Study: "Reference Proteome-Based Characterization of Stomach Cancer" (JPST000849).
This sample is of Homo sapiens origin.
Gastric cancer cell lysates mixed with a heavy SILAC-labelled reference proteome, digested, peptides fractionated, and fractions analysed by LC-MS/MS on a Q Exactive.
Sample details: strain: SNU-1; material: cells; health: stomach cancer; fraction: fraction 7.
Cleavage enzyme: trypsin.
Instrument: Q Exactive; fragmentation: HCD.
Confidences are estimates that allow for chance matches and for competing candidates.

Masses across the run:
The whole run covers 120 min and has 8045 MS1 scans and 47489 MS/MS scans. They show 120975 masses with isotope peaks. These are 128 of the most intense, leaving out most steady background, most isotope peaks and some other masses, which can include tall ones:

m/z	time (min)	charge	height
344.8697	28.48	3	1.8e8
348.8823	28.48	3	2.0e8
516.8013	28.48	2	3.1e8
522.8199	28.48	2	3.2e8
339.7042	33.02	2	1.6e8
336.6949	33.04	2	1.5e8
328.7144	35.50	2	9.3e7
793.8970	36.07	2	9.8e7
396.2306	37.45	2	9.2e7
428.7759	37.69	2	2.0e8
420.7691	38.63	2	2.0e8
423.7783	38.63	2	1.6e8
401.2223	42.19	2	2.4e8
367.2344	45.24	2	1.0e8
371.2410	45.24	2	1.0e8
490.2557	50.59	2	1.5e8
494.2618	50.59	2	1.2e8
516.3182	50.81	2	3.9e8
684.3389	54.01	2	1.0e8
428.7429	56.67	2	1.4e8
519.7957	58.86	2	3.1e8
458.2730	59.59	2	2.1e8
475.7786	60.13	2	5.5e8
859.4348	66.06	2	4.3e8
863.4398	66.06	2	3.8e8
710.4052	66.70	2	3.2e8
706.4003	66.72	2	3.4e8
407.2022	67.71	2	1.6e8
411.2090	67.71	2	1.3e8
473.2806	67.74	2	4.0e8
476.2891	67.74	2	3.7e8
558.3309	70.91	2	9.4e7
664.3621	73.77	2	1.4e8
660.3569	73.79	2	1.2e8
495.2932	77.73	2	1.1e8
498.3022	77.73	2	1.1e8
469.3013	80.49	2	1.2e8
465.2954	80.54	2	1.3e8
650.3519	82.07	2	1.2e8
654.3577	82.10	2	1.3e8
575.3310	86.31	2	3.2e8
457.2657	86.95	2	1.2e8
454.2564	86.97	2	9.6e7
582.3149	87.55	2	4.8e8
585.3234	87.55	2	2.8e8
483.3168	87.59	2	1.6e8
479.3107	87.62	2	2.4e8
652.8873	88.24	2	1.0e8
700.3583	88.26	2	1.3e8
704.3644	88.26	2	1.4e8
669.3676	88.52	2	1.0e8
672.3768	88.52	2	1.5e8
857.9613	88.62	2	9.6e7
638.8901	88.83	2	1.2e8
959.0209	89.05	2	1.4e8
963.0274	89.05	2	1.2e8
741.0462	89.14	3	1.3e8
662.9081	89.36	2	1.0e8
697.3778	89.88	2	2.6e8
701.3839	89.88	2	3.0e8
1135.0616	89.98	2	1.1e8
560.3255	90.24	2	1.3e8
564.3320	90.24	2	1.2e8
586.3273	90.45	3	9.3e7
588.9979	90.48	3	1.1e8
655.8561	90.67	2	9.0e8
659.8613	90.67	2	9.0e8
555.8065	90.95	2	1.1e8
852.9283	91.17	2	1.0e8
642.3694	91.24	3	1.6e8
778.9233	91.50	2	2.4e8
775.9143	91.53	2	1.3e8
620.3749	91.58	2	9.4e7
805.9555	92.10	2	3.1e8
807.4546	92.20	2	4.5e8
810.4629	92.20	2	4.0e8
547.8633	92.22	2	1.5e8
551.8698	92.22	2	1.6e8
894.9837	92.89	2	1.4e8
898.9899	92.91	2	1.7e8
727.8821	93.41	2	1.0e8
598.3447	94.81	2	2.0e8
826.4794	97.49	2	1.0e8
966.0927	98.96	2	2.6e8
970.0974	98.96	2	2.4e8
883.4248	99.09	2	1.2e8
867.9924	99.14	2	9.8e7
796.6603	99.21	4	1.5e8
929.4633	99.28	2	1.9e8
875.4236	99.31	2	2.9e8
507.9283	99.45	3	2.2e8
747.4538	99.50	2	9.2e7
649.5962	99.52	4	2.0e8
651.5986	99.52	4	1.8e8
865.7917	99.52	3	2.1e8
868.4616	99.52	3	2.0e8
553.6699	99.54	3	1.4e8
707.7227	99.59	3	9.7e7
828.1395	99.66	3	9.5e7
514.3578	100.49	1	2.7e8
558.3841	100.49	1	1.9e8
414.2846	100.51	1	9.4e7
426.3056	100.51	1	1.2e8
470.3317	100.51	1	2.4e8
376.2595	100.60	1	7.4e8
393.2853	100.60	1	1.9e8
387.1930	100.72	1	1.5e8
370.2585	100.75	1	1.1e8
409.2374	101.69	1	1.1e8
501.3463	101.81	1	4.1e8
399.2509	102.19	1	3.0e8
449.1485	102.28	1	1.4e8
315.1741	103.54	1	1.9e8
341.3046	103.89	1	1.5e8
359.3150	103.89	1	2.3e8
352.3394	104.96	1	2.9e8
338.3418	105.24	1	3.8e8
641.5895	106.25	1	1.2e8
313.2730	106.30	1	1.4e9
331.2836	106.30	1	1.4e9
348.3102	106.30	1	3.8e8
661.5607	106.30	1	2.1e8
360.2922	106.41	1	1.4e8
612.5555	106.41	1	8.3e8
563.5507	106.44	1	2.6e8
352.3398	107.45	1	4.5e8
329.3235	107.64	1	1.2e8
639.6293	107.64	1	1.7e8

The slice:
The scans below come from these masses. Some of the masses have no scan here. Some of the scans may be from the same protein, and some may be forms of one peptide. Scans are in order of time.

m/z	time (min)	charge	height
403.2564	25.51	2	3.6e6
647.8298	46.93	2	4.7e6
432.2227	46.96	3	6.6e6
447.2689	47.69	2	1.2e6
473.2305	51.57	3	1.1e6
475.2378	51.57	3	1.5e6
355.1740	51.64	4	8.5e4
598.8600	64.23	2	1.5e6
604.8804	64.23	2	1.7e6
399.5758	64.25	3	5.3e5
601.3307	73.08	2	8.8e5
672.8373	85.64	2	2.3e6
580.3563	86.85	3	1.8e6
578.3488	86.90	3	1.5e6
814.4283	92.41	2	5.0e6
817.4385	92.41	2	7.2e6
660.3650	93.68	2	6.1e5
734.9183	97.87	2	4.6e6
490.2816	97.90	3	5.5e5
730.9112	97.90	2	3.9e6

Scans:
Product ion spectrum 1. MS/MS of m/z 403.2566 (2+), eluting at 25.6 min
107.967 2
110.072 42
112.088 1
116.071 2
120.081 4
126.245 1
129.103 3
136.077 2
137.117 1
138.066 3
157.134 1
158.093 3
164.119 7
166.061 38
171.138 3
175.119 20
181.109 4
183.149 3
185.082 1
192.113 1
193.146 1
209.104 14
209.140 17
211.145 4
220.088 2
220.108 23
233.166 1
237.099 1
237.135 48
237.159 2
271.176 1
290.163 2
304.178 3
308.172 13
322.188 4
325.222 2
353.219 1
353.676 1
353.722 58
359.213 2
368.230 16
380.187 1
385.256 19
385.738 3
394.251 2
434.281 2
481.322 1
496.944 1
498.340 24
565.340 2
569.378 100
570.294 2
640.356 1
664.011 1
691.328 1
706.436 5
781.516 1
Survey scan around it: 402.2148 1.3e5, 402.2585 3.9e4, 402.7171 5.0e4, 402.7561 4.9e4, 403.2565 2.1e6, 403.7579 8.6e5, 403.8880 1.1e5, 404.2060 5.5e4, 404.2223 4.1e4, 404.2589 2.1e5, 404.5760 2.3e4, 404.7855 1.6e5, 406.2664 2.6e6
Match: VHAIPLR
Confidence: 99%
Close rivals: none
Peaks accounted for: y1 = 175.119; y3 = 385.256; y4 = 498.340; y5 = 569.378; y6 = 706.436; y6 2+ = 353.722; b2 = 237.135; b3 = 308.172; y1-NH3 = 158.093; y2-NH3 = 271.176; y3-NH3 = 368.230; b3-H2O = 290.163; a2 = 209.140; precursor-H2O 2+ = 394.251; int. HA-CO = 181.109; int. IP-CO = 183.149; int. HA = 209.104; int. IP = 211.145; int. HAI = 322.188; immonium H = 110.072; immonium R-NH3 = 112.088

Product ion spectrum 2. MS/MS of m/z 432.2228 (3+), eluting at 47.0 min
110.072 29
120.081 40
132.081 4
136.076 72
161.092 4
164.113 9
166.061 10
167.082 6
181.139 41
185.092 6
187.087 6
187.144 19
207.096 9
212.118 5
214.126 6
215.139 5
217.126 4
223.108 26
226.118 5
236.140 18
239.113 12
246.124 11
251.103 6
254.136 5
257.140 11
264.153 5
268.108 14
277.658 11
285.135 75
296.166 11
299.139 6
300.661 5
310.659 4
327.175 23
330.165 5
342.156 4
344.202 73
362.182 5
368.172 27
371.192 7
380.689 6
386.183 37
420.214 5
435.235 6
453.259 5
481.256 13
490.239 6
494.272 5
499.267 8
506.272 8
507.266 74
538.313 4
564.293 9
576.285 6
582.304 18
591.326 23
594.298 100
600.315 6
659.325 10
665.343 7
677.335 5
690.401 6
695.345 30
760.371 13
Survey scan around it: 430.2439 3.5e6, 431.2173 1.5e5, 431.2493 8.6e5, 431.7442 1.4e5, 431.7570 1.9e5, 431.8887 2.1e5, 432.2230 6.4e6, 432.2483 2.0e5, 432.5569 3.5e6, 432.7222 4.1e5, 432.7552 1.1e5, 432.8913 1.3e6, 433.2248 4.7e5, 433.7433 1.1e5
Match: FHTITTSYYR[+6.0201]
Confidence: 99%
Close rivals: none
Peaks accounted for: y1 = 181.139; y2 = 344.202; y3 = 507.266; y3 2+ = 254.136; y4 = 594.298; y5 = 695.345; b2 = 285.135; b3 = 386.183; b4 = 499.267; b5 = 600.315; b5 2+ = 300.661; y1-NH3 = 164.113; y2-NH3 = 327.175; y3-NH3 = 490.239; y4-H2O = 576.285; y5-H2O = 677.335; b3-H2O = 368.172; b4-H2O = 481.256; b5-H2O = 582.304; a2 = 257.140; int. TI-CO = 187.144; int. TI = 215.139; int. SY-CO = 223.108; int. HT = 239.113; int. SY = 251.103; immonium H = 110.072; immonium F = 120.081; immonium Y = 136.076

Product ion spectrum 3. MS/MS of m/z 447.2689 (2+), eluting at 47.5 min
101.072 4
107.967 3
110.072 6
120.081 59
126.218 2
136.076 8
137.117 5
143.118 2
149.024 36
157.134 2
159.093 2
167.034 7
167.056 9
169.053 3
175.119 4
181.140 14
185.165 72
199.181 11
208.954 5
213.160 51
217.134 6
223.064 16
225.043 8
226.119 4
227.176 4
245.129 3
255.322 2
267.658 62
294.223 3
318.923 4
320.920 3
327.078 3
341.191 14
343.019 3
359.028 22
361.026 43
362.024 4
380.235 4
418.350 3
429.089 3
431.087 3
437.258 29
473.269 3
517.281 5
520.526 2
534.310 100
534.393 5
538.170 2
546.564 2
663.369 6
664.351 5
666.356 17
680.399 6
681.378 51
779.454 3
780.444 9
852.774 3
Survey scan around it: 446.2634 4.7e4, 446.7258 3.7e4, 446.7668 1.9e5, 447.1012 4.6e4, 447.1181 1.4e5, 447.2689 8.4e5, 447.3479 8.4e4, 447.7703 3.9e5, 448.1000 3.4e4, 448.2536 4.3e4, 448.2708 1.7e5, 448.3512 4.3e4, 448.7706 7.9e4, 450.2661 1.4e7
Match: LVFPGAQR[+6.0201]
Confidence: 99%
Close rivals: none
Peaks accounted for: y1 = 181.140; y3 = 380.235; y4 = 437.258; y5 = 534.310; y5 2+ = 267.658; y6 = 681.378; y6 2+ = 341.191; y7 = 780.444; b2 = 213.160; y5-NH3 = 517.281; y6-NH3 = 664.351; a2 = 185.165; int. FP-CO = 217.134; int. PGA = 226.119; int. FP = 245.129; immonium Q = 101.072; immonium F = 120.081

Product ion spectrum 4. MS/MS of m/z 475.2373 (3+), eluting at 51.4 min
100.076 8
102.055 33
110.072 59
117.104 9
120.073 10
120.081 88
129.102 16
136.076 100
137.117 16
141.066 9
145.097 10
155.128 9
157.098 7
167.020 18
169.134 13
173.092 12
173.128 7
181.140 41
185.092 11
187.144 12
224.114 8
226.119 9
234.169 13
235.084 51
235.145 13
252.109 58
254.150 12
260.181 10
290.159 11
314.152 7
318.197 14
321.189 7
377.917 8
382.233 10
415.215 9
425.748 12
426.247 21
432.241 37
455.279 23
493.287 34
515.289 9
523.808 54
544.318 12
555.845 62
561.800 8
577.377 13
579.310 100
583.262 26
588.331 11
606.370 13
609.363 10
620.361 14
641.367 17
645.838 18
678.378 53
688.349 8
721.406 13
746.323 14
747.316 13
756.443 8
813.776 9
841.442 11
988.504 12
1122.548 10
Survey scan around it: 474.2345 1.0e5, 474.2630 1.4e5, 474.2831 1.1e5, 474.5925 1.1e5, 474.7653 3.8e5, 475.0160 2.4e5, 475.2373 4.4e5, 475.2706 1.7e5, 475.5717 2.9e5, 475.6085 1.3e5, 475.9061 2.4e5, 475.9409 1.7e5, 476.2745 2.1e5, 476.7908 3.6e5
Match: NHPSFYVFNHR[+6.0201]
Confidence: 99%
Close rivals: none
Peaks accounted for: y1 = 181.140; y2 = 318.197; y3 = 432.241; y4 = 579.310; y4 2+ = 290.159; y5 = 678.378; y6 = 841.442; y7 = 988.504; b2 = 252.109; b5 = 583.262; b6 = 746.323; y3-NH3 = 415.215; b2-NH3 = 235.084; a2 = 224.114; int. PS-CO = 157.098; int. PS = 185.092; immonium H = 110.072; immonium F = 120.081; immonium Y = 136.076

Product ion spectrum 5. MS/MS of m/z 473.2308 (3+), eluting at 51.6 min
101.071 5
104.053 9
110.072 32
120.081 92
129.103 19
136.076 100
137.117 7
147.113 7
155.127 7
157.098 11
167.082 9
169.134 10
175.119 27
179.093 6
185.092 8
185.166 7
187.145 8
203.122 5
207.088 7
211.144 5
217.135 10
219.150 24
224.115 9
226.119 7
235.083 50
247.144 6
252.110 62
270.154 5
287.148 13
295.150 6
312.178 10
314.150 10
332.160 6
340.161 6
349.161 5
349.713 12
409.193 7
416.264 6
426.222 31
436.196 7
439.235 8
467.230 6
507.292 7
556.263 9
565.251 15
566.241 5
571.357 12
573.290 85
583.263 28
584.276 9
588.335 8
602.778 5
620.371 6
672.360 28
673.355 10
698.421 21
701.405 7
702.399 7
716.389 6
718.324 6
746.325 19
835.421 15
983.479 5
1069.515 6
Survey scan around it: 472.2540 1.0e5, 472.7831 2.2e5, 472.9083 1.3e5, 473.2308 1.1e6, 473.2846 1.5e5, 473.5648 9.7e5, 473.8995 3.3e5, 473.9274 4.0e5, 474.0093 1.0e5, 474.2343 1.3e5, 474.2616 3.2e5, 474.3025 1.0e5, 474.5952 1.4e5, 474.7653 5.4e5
Relative to scan 4, the neutral mass is about 6.02 Da lighter. Recurring here: that scan's b2, b5 and b6. Moved by the same mass, divided by the ion's charge: scan 4's y1 to 175.119, y2 to 312.178, y3 to 426.222, y4 to 573.290, y4 2+ to 287.148.
Match: NHPSFYVFNHR
Confidence: 99%
Close rivals: none
Peaks accounted for: y1 = 175.119; y2 = 312.178; y3 = 426.222; y4 = 573.290; y4 2+ = 287.148; y5 = 672.360; y6 = 835.421; y8 = 1069.515; b2 = 252.110; b3 = 349.161; b4 = 436.196; b5 = 583.263; b6 = 746.325; y2-NH3 = 295.150; y3-NH3 = 409.193; y4-NH3 = 556.263; b2-NH3 = 235.083; b5-H2O = 565.251; b5-NH3 = 566.241; a2 = 224.115; precursor-H2O 3+ = 467.230; int. PS-CO = 157.098; int. PS-H2O = 167.082; int. PS = 185.092; int. VF-CO = 219.150; int. VF = 247.144; int. PSF-H2O = 314.150; int. PSF = 332.160; immonium H = 110.072; immonium F = 120.081; immonium Y = 136.076

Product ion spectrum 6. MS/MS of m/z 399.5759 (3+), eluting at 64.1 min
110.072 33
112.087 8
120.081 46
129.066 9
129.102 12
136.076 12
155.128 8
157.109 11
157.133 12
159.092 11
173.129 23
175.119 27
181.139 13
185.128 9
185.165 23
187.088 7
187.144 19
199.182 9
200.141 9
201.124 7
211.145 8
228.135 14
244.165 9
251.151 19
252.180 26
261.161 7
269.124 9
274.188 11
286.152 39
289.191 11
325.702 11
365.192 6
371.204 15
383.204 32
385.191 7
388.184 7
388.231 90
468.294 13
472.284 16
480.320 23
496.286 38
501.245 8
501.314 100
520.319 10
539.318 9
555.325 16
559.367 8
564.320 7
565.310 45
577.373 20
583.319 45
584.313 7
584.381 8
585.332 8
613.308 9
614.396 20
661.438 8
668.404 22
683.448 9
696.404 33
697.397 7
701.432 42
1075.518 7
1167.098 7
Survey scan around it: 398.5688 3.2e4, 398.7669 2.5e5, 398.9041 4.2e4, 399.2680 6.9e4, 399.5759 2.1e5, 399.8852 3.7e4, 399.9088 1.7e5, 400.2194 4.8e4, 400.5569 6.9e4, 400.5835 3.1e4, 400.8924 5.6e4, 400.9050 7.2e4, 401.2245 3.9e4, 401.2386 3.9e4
Match: REPLSLINVR
Confidence: 99%
Close rivals: none
Peaks accounted for: y1 = 175.119; y2 = 274.188; y3 = 388.231; y4 = 501.314; y5 = 614.396; y6 = 701.432; b2 = 286.152; b3 = 383.204; b4 = 496.286; b5 = 583.319; b6 = 696.404; y1-H2O = 157.109; y3-NH3 = 371.204; b2-NH3 = 269.124; b3-H2O = 365.192; b5-H2O = 565.310; a4 = 468.294; a5 = 555.325; int. LS-CO = 173.129; int. IN-CO = 200.141; int. LS = 201.124; int. PL = 211.145; int. IN = 228.135; immonium R-NH3 = 112.087

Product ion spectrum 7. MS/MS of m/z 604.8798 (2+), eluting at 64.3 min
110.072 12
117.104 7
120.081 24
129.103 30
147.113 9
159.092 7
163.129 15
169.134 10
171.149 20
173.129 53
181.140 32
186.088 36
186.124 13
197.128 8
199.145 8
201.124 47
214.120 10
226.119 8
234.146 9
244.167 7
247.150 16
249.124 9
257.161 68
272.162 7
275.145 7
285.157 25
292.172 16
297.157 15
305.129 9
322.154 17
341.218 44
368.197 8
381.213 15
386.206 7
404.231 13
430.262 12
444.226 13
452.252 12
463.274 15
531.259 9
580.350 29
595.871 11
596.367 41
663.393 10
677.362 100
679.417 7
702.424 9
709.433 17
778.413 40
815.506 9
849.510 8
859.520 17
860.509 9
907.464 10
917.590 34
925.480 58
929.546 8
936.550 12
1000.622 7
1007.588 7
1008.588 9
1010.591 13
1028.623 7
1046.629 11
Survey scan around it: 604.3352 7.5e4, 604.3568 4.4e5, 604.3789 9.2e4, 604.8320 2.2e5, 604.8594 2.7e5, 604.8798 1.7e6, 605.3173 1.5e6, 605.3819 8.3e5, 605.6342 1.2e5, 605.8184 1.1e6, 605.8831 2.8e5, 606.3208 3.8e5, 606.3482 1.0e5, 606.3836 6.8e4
Match: R[+6.0201]EPLSLINVR[+6.0201]
Confidence: 80%
Close rivals: something else 20%
Peaks accounted for: y1 = 181.140; y8 = 917.590; y9 = 1046.629; b2 = 292.172; b6 = 702.424; b7 = 815.506; b8 = 929.546; b9 = 1028.623; y1-H2O = 163.129; b2-NH3 = 275.145; a9 = 1000.622; precursor-H2O 2+ = 595.871; precursor-NH3 2+ = 596.367

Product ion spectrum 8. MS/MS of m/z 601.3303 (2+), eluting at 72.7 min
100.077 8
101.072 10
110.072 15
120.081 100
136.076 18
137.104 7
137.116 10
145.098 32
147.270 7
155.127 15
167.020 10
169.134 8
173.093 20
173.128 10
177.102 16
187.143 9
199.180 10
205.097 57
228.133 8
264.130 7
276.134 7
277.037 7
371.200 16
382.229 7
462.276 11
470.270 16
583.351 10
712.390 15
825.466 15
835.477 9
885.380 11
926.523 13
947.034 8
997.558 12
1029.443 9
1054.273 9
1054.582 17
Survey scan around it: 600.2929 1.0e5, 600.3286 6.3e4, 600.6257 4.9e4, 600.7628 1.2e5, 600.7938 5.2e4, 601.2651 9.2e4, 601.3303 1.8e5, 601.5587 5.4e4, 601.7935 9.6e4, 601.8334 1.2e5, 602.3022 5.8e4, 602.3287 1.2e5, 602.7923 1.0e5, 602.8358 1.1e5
Match: FGATLEIVTDK[+8.0142]
Confidence: 99%
Close rivals: none
Peaks accounted for: y1 = 155.127; y3 = 371.200; y4 = 470.270; y5 = 583.351; y6 = 712.390; y7 = 825.466; y8 = 926.523; y9 = 997.558; y10 = 1054.582; b2 = 205.097; b3 = 276.134; y1-H2O = 137.116; a2 = 177.102; int. AT-CO = 145.098; int. AT = 173.093; immonium F = 120.081

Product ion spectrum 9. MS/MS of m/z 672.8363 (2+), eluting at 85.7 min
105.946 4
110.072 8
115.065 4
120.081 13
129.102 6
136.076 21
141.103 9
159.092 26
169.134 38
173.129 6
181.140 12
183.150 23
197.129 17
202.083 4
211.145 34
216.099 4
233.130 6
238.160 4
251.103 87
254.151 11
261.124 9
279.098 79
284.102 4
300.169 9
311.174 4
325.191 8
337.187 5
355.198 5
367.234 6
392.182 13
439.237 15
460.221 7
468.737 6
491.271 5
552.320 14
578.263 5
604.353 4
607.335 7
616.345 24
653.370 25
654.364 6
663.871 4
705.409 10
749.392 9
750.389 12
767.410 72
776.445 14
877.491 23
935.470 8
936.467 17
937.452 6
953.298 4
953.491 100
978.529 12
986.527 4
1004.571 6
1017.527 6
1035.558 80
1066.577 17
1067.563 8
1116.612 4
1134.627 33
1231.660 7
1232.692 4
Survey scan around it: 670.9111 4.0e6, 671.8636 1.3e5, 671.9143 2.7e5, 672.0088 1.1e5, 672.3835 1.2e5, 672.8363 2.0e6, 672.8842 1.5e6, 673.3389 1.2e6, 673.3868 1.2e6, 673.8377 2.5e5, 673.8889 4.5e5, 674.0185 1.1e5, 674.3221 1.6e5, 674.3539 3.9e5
Match: DYIWNTLNSGR[+6.0201]
Confidence: 99%
Close rivals: none
Peaks accounted for: y1 = 181.140; y2 = 238.160; y3 = 325.191; y4 = 439.237; y5 = 552.320; y6 = 653.370; y7 = 767.410; y8 = 953.491; y9 = 1066.577; b2 = 279.098; b3 = 392.182; b4 = 578.263; y7-H2O = 749.392; y7-NH3 = 750.389; y8-H2O = 935.470; y8-NH3 = 936.467; y8-NH3 2+ = 468.737; a2 = 251.103; int. NS = 202.083; int. NT = 216.099; int. IW = 300.169; immonium Y = 136.076; immonium W = 159.092

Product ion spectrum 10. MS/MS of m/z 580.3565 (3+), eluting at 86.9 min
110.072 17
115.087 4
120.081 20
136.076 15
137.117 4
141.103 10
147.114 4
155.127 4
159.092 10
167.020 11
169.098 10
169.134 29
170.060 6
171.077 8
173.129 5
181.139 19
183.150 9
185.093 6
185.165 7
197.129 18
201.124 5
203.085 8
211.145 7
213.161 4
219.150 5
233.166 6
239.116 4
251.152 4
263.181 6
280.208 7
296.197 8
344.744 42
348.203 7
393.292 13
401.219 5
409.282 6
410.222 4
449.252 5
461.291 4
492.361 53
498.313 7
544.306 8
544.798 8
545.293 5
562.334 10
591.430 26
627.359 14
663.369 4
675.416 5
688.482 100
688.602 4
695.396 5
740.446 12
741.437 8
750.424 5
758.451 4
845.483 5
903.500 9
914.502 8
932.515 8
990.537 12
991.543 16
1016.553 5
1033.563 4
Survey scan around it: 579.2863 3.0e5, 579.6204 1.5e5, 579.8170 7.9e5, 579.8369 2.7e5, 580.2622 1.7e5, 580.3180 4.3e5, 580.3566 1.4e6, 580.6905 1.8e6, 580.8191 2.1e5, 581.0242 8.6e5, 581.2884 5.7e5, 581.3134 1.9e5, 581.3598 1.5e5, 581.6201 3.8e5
Match: LPLHTLTSSTPVVLVR[+6.0201]
Confidence: 99%
Close rivals: none
Peaks accounted for: y1 = 181.139; y2 = 280.208; y3 = 393.292; y4 = 492.361; y5 = 591.430; y6 = 688.482; y6 2+ = 344.744; b2 = 211.145; b4 = 461.291; b5 = 562.334; b6 = 675.416; y2-NH3 = 263.181; b7-H2O = 758.451; b8-H2O = 845.483; b9-H2O = 932.515; b10-H2O = 1033.563; a2 = 183.150; int. PV-CO = 169.134; int. VL-CO = 185.165; int. PV = 197.129; int. VL = 213.161; int. HT = 239.116; int. LH = 251.152; int. PVV = 296.197; int. PLH = 348.203; int. PVVL = 409.282; int. PLHT = 449.252; immonium H = 110.072

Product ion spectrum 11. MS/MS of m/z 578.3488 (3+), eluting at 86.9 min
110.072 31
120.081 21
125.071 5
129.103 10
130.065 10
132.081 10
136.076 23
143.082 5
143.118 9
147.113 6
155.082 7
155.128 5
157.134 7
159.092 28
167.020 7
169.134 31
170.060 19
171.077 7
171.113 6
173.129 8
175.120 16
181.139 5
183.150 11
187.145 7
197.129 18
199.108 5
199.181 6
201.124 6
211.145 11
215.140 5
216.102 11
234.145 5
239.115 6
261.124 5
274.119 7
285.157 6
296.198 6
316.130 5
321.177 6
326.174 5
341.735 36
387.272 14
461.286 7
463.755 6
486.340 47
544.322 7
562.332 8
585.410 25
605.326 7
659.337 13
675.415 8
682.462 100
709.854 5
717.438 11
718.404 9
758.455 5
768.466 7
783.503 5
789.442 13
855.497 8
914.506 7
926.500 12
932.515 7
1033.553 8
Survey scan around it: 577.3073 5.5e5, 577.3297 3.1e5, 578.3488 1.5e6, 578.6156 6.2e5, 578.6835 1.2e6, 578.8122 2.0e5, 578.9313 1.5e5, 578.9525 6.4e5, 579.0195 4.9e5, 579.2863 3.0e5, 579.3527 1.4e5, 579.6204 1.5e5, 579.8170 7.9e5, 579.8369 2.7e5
Against scan 10, this peptide measures about 6.02 Da lighter. Recurring here: scan 10's b2, b4, b5 and b6. Shifted by that mass: that scan's y1 to 175.120, y3 to 387.272, y4 to 486.340, y5 to 585.410, y6 to 682.462.
Match: LPLHTLTSSTPVVLVR
Confidence: 99%
Close rivals: none
Peaks accounted for: y1 = 175.120; y3 = 387.272; y4 = 486.340; y5 = 585.410; y6 = 682.462; y6 2+ = 341.735; y7 = 783.503; b2 = 211.145; b4 = 461.286; b5 = 562.332; b6 = 675.415; b5-H2O = 544.322; b7-H2O = 758.455; b9-H2O = 932.515; a2 = 183.150; int. PV-CO = 169.134; int. TP-CO = 171.113; int. TL-CO = 187.145; int. PV = 197.129; int. TP = 199.108; int. TL = 215.140; int. HT = 239.115; int. PVV = 296.198; immonium H = 110.072

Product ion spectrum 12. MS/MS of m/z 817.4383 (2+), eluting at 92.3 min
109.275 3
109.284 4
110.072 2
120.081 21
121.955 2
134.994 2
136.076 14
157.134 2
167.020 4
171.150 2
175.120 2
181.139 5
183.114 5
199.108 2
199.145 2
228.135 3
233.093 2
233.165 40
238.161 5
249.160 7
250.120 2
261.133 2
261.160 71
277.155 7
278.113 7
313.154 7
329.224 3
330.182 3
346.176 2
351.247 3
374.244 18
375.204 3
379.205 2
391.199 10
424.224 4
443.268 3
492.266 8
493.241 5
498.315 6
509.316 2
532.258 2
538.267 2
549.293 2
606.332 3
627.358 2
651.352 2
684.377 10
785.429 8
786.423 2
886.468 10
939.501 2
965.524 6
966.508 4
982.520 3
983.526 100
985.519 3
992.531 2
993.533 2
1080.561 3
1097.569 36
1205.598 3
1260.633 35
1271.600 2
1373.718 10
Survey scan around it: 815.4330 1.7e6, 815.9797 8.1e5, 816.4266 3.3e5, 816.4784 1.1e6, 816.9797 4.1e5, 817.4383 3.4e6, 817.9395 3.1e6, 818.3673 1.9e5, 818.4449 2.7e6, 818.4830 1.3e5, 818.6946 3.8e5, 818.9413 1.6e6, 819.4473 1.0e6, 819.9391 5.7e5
Match: LFIYNPTTGEFLGR[+6.0201]
Confidence: 99%
Close rivals: none
Peaks accounted for: y1 = 181.139; y2 = 238.161; y3 = 351.247; y4 = 498.315; y5 = 627.358; y6 = 684.377; y7 = 785.429; y8 = 886.468; y9 = 983.526; y9 2+ = 492.266; y10 = 1097.569; y10 2+ = 549.293; y11 = 1260.633; y12 = 1373.718; b2 = 261.160; b3 = 374.244; b5 = 651.352; y9-H2O = 965.524; y9-NH3 = 966.508; a2 = 233.165; int. PT = 199.108; int. IY-CO = 249.160; int. YN-CO = 250.120; int. IY = 277.155; int. YN = 278.113; int. IYN = 391.199; int. FIY = 424.224; int. FIYN = 538.267; immonium F = 120.081; immonium Y = 136.076

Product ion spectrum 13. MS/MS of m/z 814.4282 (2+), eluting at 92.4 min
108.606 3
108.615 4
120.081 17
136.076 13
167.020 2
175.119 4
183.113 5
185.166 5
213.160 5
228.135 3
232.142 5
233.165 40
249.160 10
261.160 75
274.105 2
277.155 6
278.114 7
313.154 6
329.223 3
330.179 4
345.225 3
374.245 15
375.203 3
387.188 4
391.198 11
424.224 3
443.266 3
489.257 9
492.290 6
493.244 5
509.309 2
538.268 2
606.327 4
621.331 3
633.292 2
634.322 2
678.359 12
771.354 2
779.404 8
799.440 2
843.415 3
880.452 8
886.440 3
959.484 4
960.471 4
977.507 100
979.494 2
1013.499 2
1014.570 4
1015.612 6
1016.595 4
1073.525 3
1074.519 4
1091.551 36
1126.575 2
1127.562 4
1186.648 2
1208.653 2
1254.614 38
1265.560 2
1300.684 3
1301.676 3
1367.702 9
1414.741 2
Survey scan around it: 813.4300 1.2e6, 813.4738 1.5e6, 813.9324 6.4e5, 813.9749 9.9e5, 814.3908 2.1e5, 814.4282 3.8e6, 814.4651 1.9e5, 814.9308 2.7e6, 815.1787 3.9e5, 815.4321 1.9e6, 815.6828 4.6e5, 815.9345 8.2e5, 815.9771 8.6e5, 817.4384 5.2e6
Relative to scan 12, the neutral mass is about 6.02 Da lighter. Recurring here: scan 12's b2 and b3. Shifted by that mass: scan 12's y1 to 175.119, y2 to 232.142, y3 to 345.225, y4 to 492.290, y5 to 621.331.
Match: LFIYNPTTGEFLGR
Confidence: 99%
Close rivals: none
Peaks accounted for: y1 = 175.119; y2 = 232.142; y3 = 345.225; y4 = 492.290; y5 = 621.331; y6 = 678.359; y7 = 779.404; y8 = 880.452; y9 = 977.507; y9 2+ = 489.257; y10 = 1091.551; y11 = 1254.614; y12 = 1367.702; b2 = 261.160; b3 = 374.245; y9-NH3 = 960.471; y10-NH3 = 1074.519; b5-NH3 = 634.322; a2 = 233.165; int. IY-CO = 249.160; int. IY = 277.155; int. YN = 278.114; int. NPT = 313.154; int. IYN = 391.198; int. FIY = 424.224; int. FIYN = 538.268; int. PTTGEF = 633.292; immonium F = 120.081; immonium Y = 136.076

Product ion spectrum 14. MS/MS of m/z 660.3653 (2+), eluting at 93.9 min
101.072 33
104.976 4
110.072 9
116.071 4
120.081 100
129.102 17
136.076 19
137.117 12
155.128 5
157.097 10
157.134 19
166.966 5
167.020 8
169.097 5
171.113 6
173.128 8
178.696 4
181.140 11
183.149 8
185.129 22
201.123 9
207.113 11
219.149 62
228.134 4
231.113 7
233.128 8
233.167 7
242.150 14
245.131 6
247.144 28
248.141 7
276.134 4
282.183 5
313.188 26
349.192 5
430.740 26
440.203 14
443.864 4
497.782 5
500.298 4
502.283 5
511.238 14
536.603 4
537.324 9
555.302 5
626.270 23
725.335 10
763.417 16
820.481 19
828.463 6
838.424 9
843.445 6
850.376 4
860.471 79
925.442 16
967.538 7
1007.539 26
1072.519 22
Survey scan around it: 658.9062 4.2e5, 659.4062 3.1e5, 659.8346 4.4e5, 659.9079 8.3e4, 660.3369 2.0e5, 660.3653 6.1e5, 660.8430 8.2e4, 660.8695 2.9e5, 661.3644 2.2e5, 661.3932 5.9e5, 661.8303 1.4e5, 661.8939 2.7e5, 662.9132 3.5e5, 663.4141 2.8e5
Match: ALQFPPEGWLR[+6.0201]
Confidence: 99%
Close rivals: none
Peaks accounted for: y1 = 181.140; y4 = 537.324; y6 = 763.417; y7 = 860.471; y7 2+ = 430.740; y8 = 1007.539; b2 = 185.129; b3 = 313.188; y7-NH3 = 843.445; a2 = 157.134; int. LQ = 242.150; int. FP = 245.131; int. QF-CO = 248.141; int. QF = 276.134; immonium Q = 101.072; immonium F = 120.081

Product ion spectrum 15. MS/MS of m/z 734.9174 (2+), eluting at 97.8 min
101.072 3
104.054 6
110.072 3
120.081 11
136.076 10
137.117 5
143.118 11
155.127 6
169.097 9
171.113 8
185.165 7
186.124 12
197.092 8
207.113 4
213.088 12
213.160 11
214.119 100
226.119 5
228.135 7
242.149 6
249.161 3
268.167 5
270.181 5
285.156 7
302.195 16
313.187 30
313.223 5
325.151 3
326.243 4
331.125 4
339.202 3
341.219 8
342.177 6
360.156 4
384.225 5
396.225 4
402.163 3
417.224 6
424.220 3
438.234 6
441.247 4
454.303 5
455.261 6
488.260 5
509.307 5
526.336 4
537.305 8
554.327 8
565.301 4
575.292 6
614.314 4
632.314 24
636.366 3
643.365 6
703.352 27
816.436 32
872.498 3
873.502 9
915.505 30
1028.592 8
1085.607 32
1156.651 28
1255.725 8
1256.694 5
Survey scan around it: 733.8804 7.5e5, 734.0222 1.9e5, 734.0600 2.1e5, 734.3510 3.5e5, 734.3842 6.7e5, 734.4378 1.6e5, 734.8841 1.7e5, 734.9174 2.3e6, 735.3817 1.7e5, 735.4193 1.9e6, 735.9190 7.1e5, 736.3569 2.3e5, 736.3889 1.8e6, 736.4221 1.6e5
Match: VNVAGLVLAGSADFK[+8.0142]
Confidence: 99%
Close rivals: none
Peaks accounted for: y1 = 155.127; y2 = 302.195; y3 = 417.224; y4 = 488.260; y5 = 575.292; y6 = 632.314; y7 = 703.352; y8 = 816.436; y9 = 915.505; y10 = 1028.592; y11 = 1085.607; y12 = 1156.651; y13 = 1255.725; b2 = 214.119; b3 = 313.187; b4 = 384.225; b5 = 441.247; b6 = 554.327; y1-H2O = 137.117; b2-NH3 = 197.092; b5-NH3 = 424.220; b6-NH3 = 537.305; b7-NH3 = 636.366; a2 = 186.124; a6 = 526.336; int. VA-CO = 143.118; int. VA = 171.113; int. LV-CO = 185.165; int. LV = 213.160; int. VAG = 228.135; int. AGL = 242.149; int. GLV = 270.181; int. NVA = 285.156; int. LVL = 326.243; int. GSAD = 331.125; int. VAGL = 341.219; int. NVAG = 342.177; immonium F = 120.081

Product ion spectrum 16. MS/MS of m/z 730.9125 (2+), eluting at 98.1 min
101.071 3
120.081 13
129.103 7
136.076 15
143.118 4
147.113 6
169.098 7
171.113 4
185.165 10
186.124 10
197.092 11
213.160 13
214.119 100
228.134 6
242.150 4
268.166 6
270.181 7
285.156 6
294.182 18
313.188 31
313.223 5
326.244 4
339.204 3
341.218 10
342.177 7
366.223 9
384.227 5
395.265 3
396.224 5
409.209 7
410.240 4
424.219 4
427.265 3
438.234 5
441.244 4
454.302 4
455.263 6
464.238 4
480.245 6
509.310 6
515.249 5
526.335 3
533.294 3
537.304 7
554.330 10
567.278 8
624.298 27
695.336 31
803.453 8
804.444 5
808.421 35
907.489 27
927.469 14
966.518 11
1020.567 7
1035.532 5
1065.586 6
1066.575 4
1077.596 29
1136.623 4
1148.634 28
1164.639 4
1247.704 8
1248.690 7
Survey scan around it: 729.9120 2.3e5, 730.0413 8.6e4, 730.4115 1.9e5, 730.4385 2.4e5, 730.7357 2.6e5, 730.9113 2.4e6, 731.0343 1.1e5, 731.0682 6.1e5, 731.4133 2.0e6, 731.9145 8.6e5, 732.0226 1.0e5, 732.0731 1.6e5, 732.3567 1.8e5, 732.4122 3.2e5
Against scan 15, the neutral mass is about 8.01 Da lighter. Shared peaks include that scan's b2, b3, b4, b5 and b6. Moved by the same mass: that scan's y1 to 147.113, y2 to 294.182, y3 to 409.209, y4 to 480.245, y5 to 567.278.
Match: VNVAGLVLAGSADFK
Confidence: 99%
Close rivals: none
Peaks accounted for: y1 = 147.113; y2 = 294.182; y3 = 409.209; y4 = 480.245; y5 = 567.278; y6 = 624.298; y7 = 695.336; y8 = 808.421; y9 = 907.489; y10 = 1020.567; y11 = 1077.596; y12 = 1148.634; y13 = 1247.704; b2 = 214.119; b3 = 313.188; b4 = 384.227; b5 = 441.244; b6 = 554.330; y1-H2O = 129.103; b2-NH3 = 197.092; b5-NH3 = 424.219; b6-NH3 = 537.304; a2 = 186.124; a6 = 526.335; int. VA-CO = 143.118; int. VA = 171.113; int. LV-CO = 185.165; int. LV = 213.160; int. VAG = 228.134; int. AGL = 242.150; int. GLV = 270.181; int. NVA = 285.156; int. LVL = 326.244; int. VAGL = 341.218; int. NVAG = 342.177; immonium F = 120.081

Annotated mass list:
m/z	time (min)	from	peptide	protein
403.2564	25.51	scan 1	VHAIPLR	GNB2 (or a close relative)
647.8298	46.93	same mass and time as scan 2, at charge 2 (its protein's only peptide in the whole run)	FHTITTSYYR[+6.0201]	RAB10 (rests on one peptide)
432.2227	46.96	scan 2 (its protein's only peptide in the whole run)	FHTITTSYYR[+6.0201]	RAB10 (rests on one peptide)
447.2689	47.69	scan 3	LVFPGAQR[+6.0201]	IMP4
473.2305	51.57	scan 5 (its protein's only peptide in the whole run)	NHPSFYVFNHR	MMGT1 (rests on one peptide)
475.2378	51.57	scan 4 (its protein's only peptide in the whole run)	NHPSFYVFNHR[+6.0201]	MMGT1 (rests on one peptide)
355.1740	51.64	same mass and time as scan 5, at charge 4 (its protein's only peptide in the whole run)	NHPSFYVFNHR	MMGT1 (rests on one peptide)
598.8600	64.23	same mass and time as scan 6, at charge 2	REPLSLINVR	PGAM5
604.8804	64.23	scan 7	R[+6.0201]EPLSLINVR[+6.0201] (uncertain)	PGAM5, if the peptide is right
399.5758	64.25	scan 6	REPLSLINVR	PGAM5
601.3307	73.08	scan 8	FGATLEIVTDK[+8.0142]	ETF1
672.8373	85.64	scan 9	DYIWNTLNSGR[+6.0201]	CS
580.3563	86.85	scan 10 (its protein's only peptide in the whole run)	LPLHTLTSSTPVVLVR[+6.0201]	TMEM11 (rests on one peptide)
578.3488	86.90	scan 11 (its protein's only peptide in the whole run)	LPLHTLTSSTPVVLVR	TMEM11 (rests on one peptide)
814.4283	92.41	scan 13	LFIYNPTTGEFLGR	ATP1B3
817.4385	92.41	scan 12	LFIYNPTTGEFLGR[+6.0201]	ATP1B3
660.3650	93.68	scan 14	ALQFPPEGWLR[+6.0201]	PGAM5
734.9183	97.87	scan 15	VNVAGLVLAGSADFK[+8.0142]	ETF1
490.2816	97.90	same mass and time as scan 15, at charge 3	VNVAGLVLAGSADFK[+8.0142]	ETF1
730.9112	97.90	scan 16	VNVAGLVLAGSADFK	ETF1

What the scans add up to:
- Scans 6 and 14: 2 peptides of Serine/threonine-protein phosphatase PGAM5, mitochondrial (PGAM5, Q96HS1). These scans cover residues 65-74 and 241-251 of its 289 residues. Scan 7 may belong here too.
- Scans 8, 15 and 16: 2 peptides of Eukaryotic peptide chain release factor subunit 1 (ETF1, P62495). These scans cover residues 219-233 and 385-395 of its 437 residues.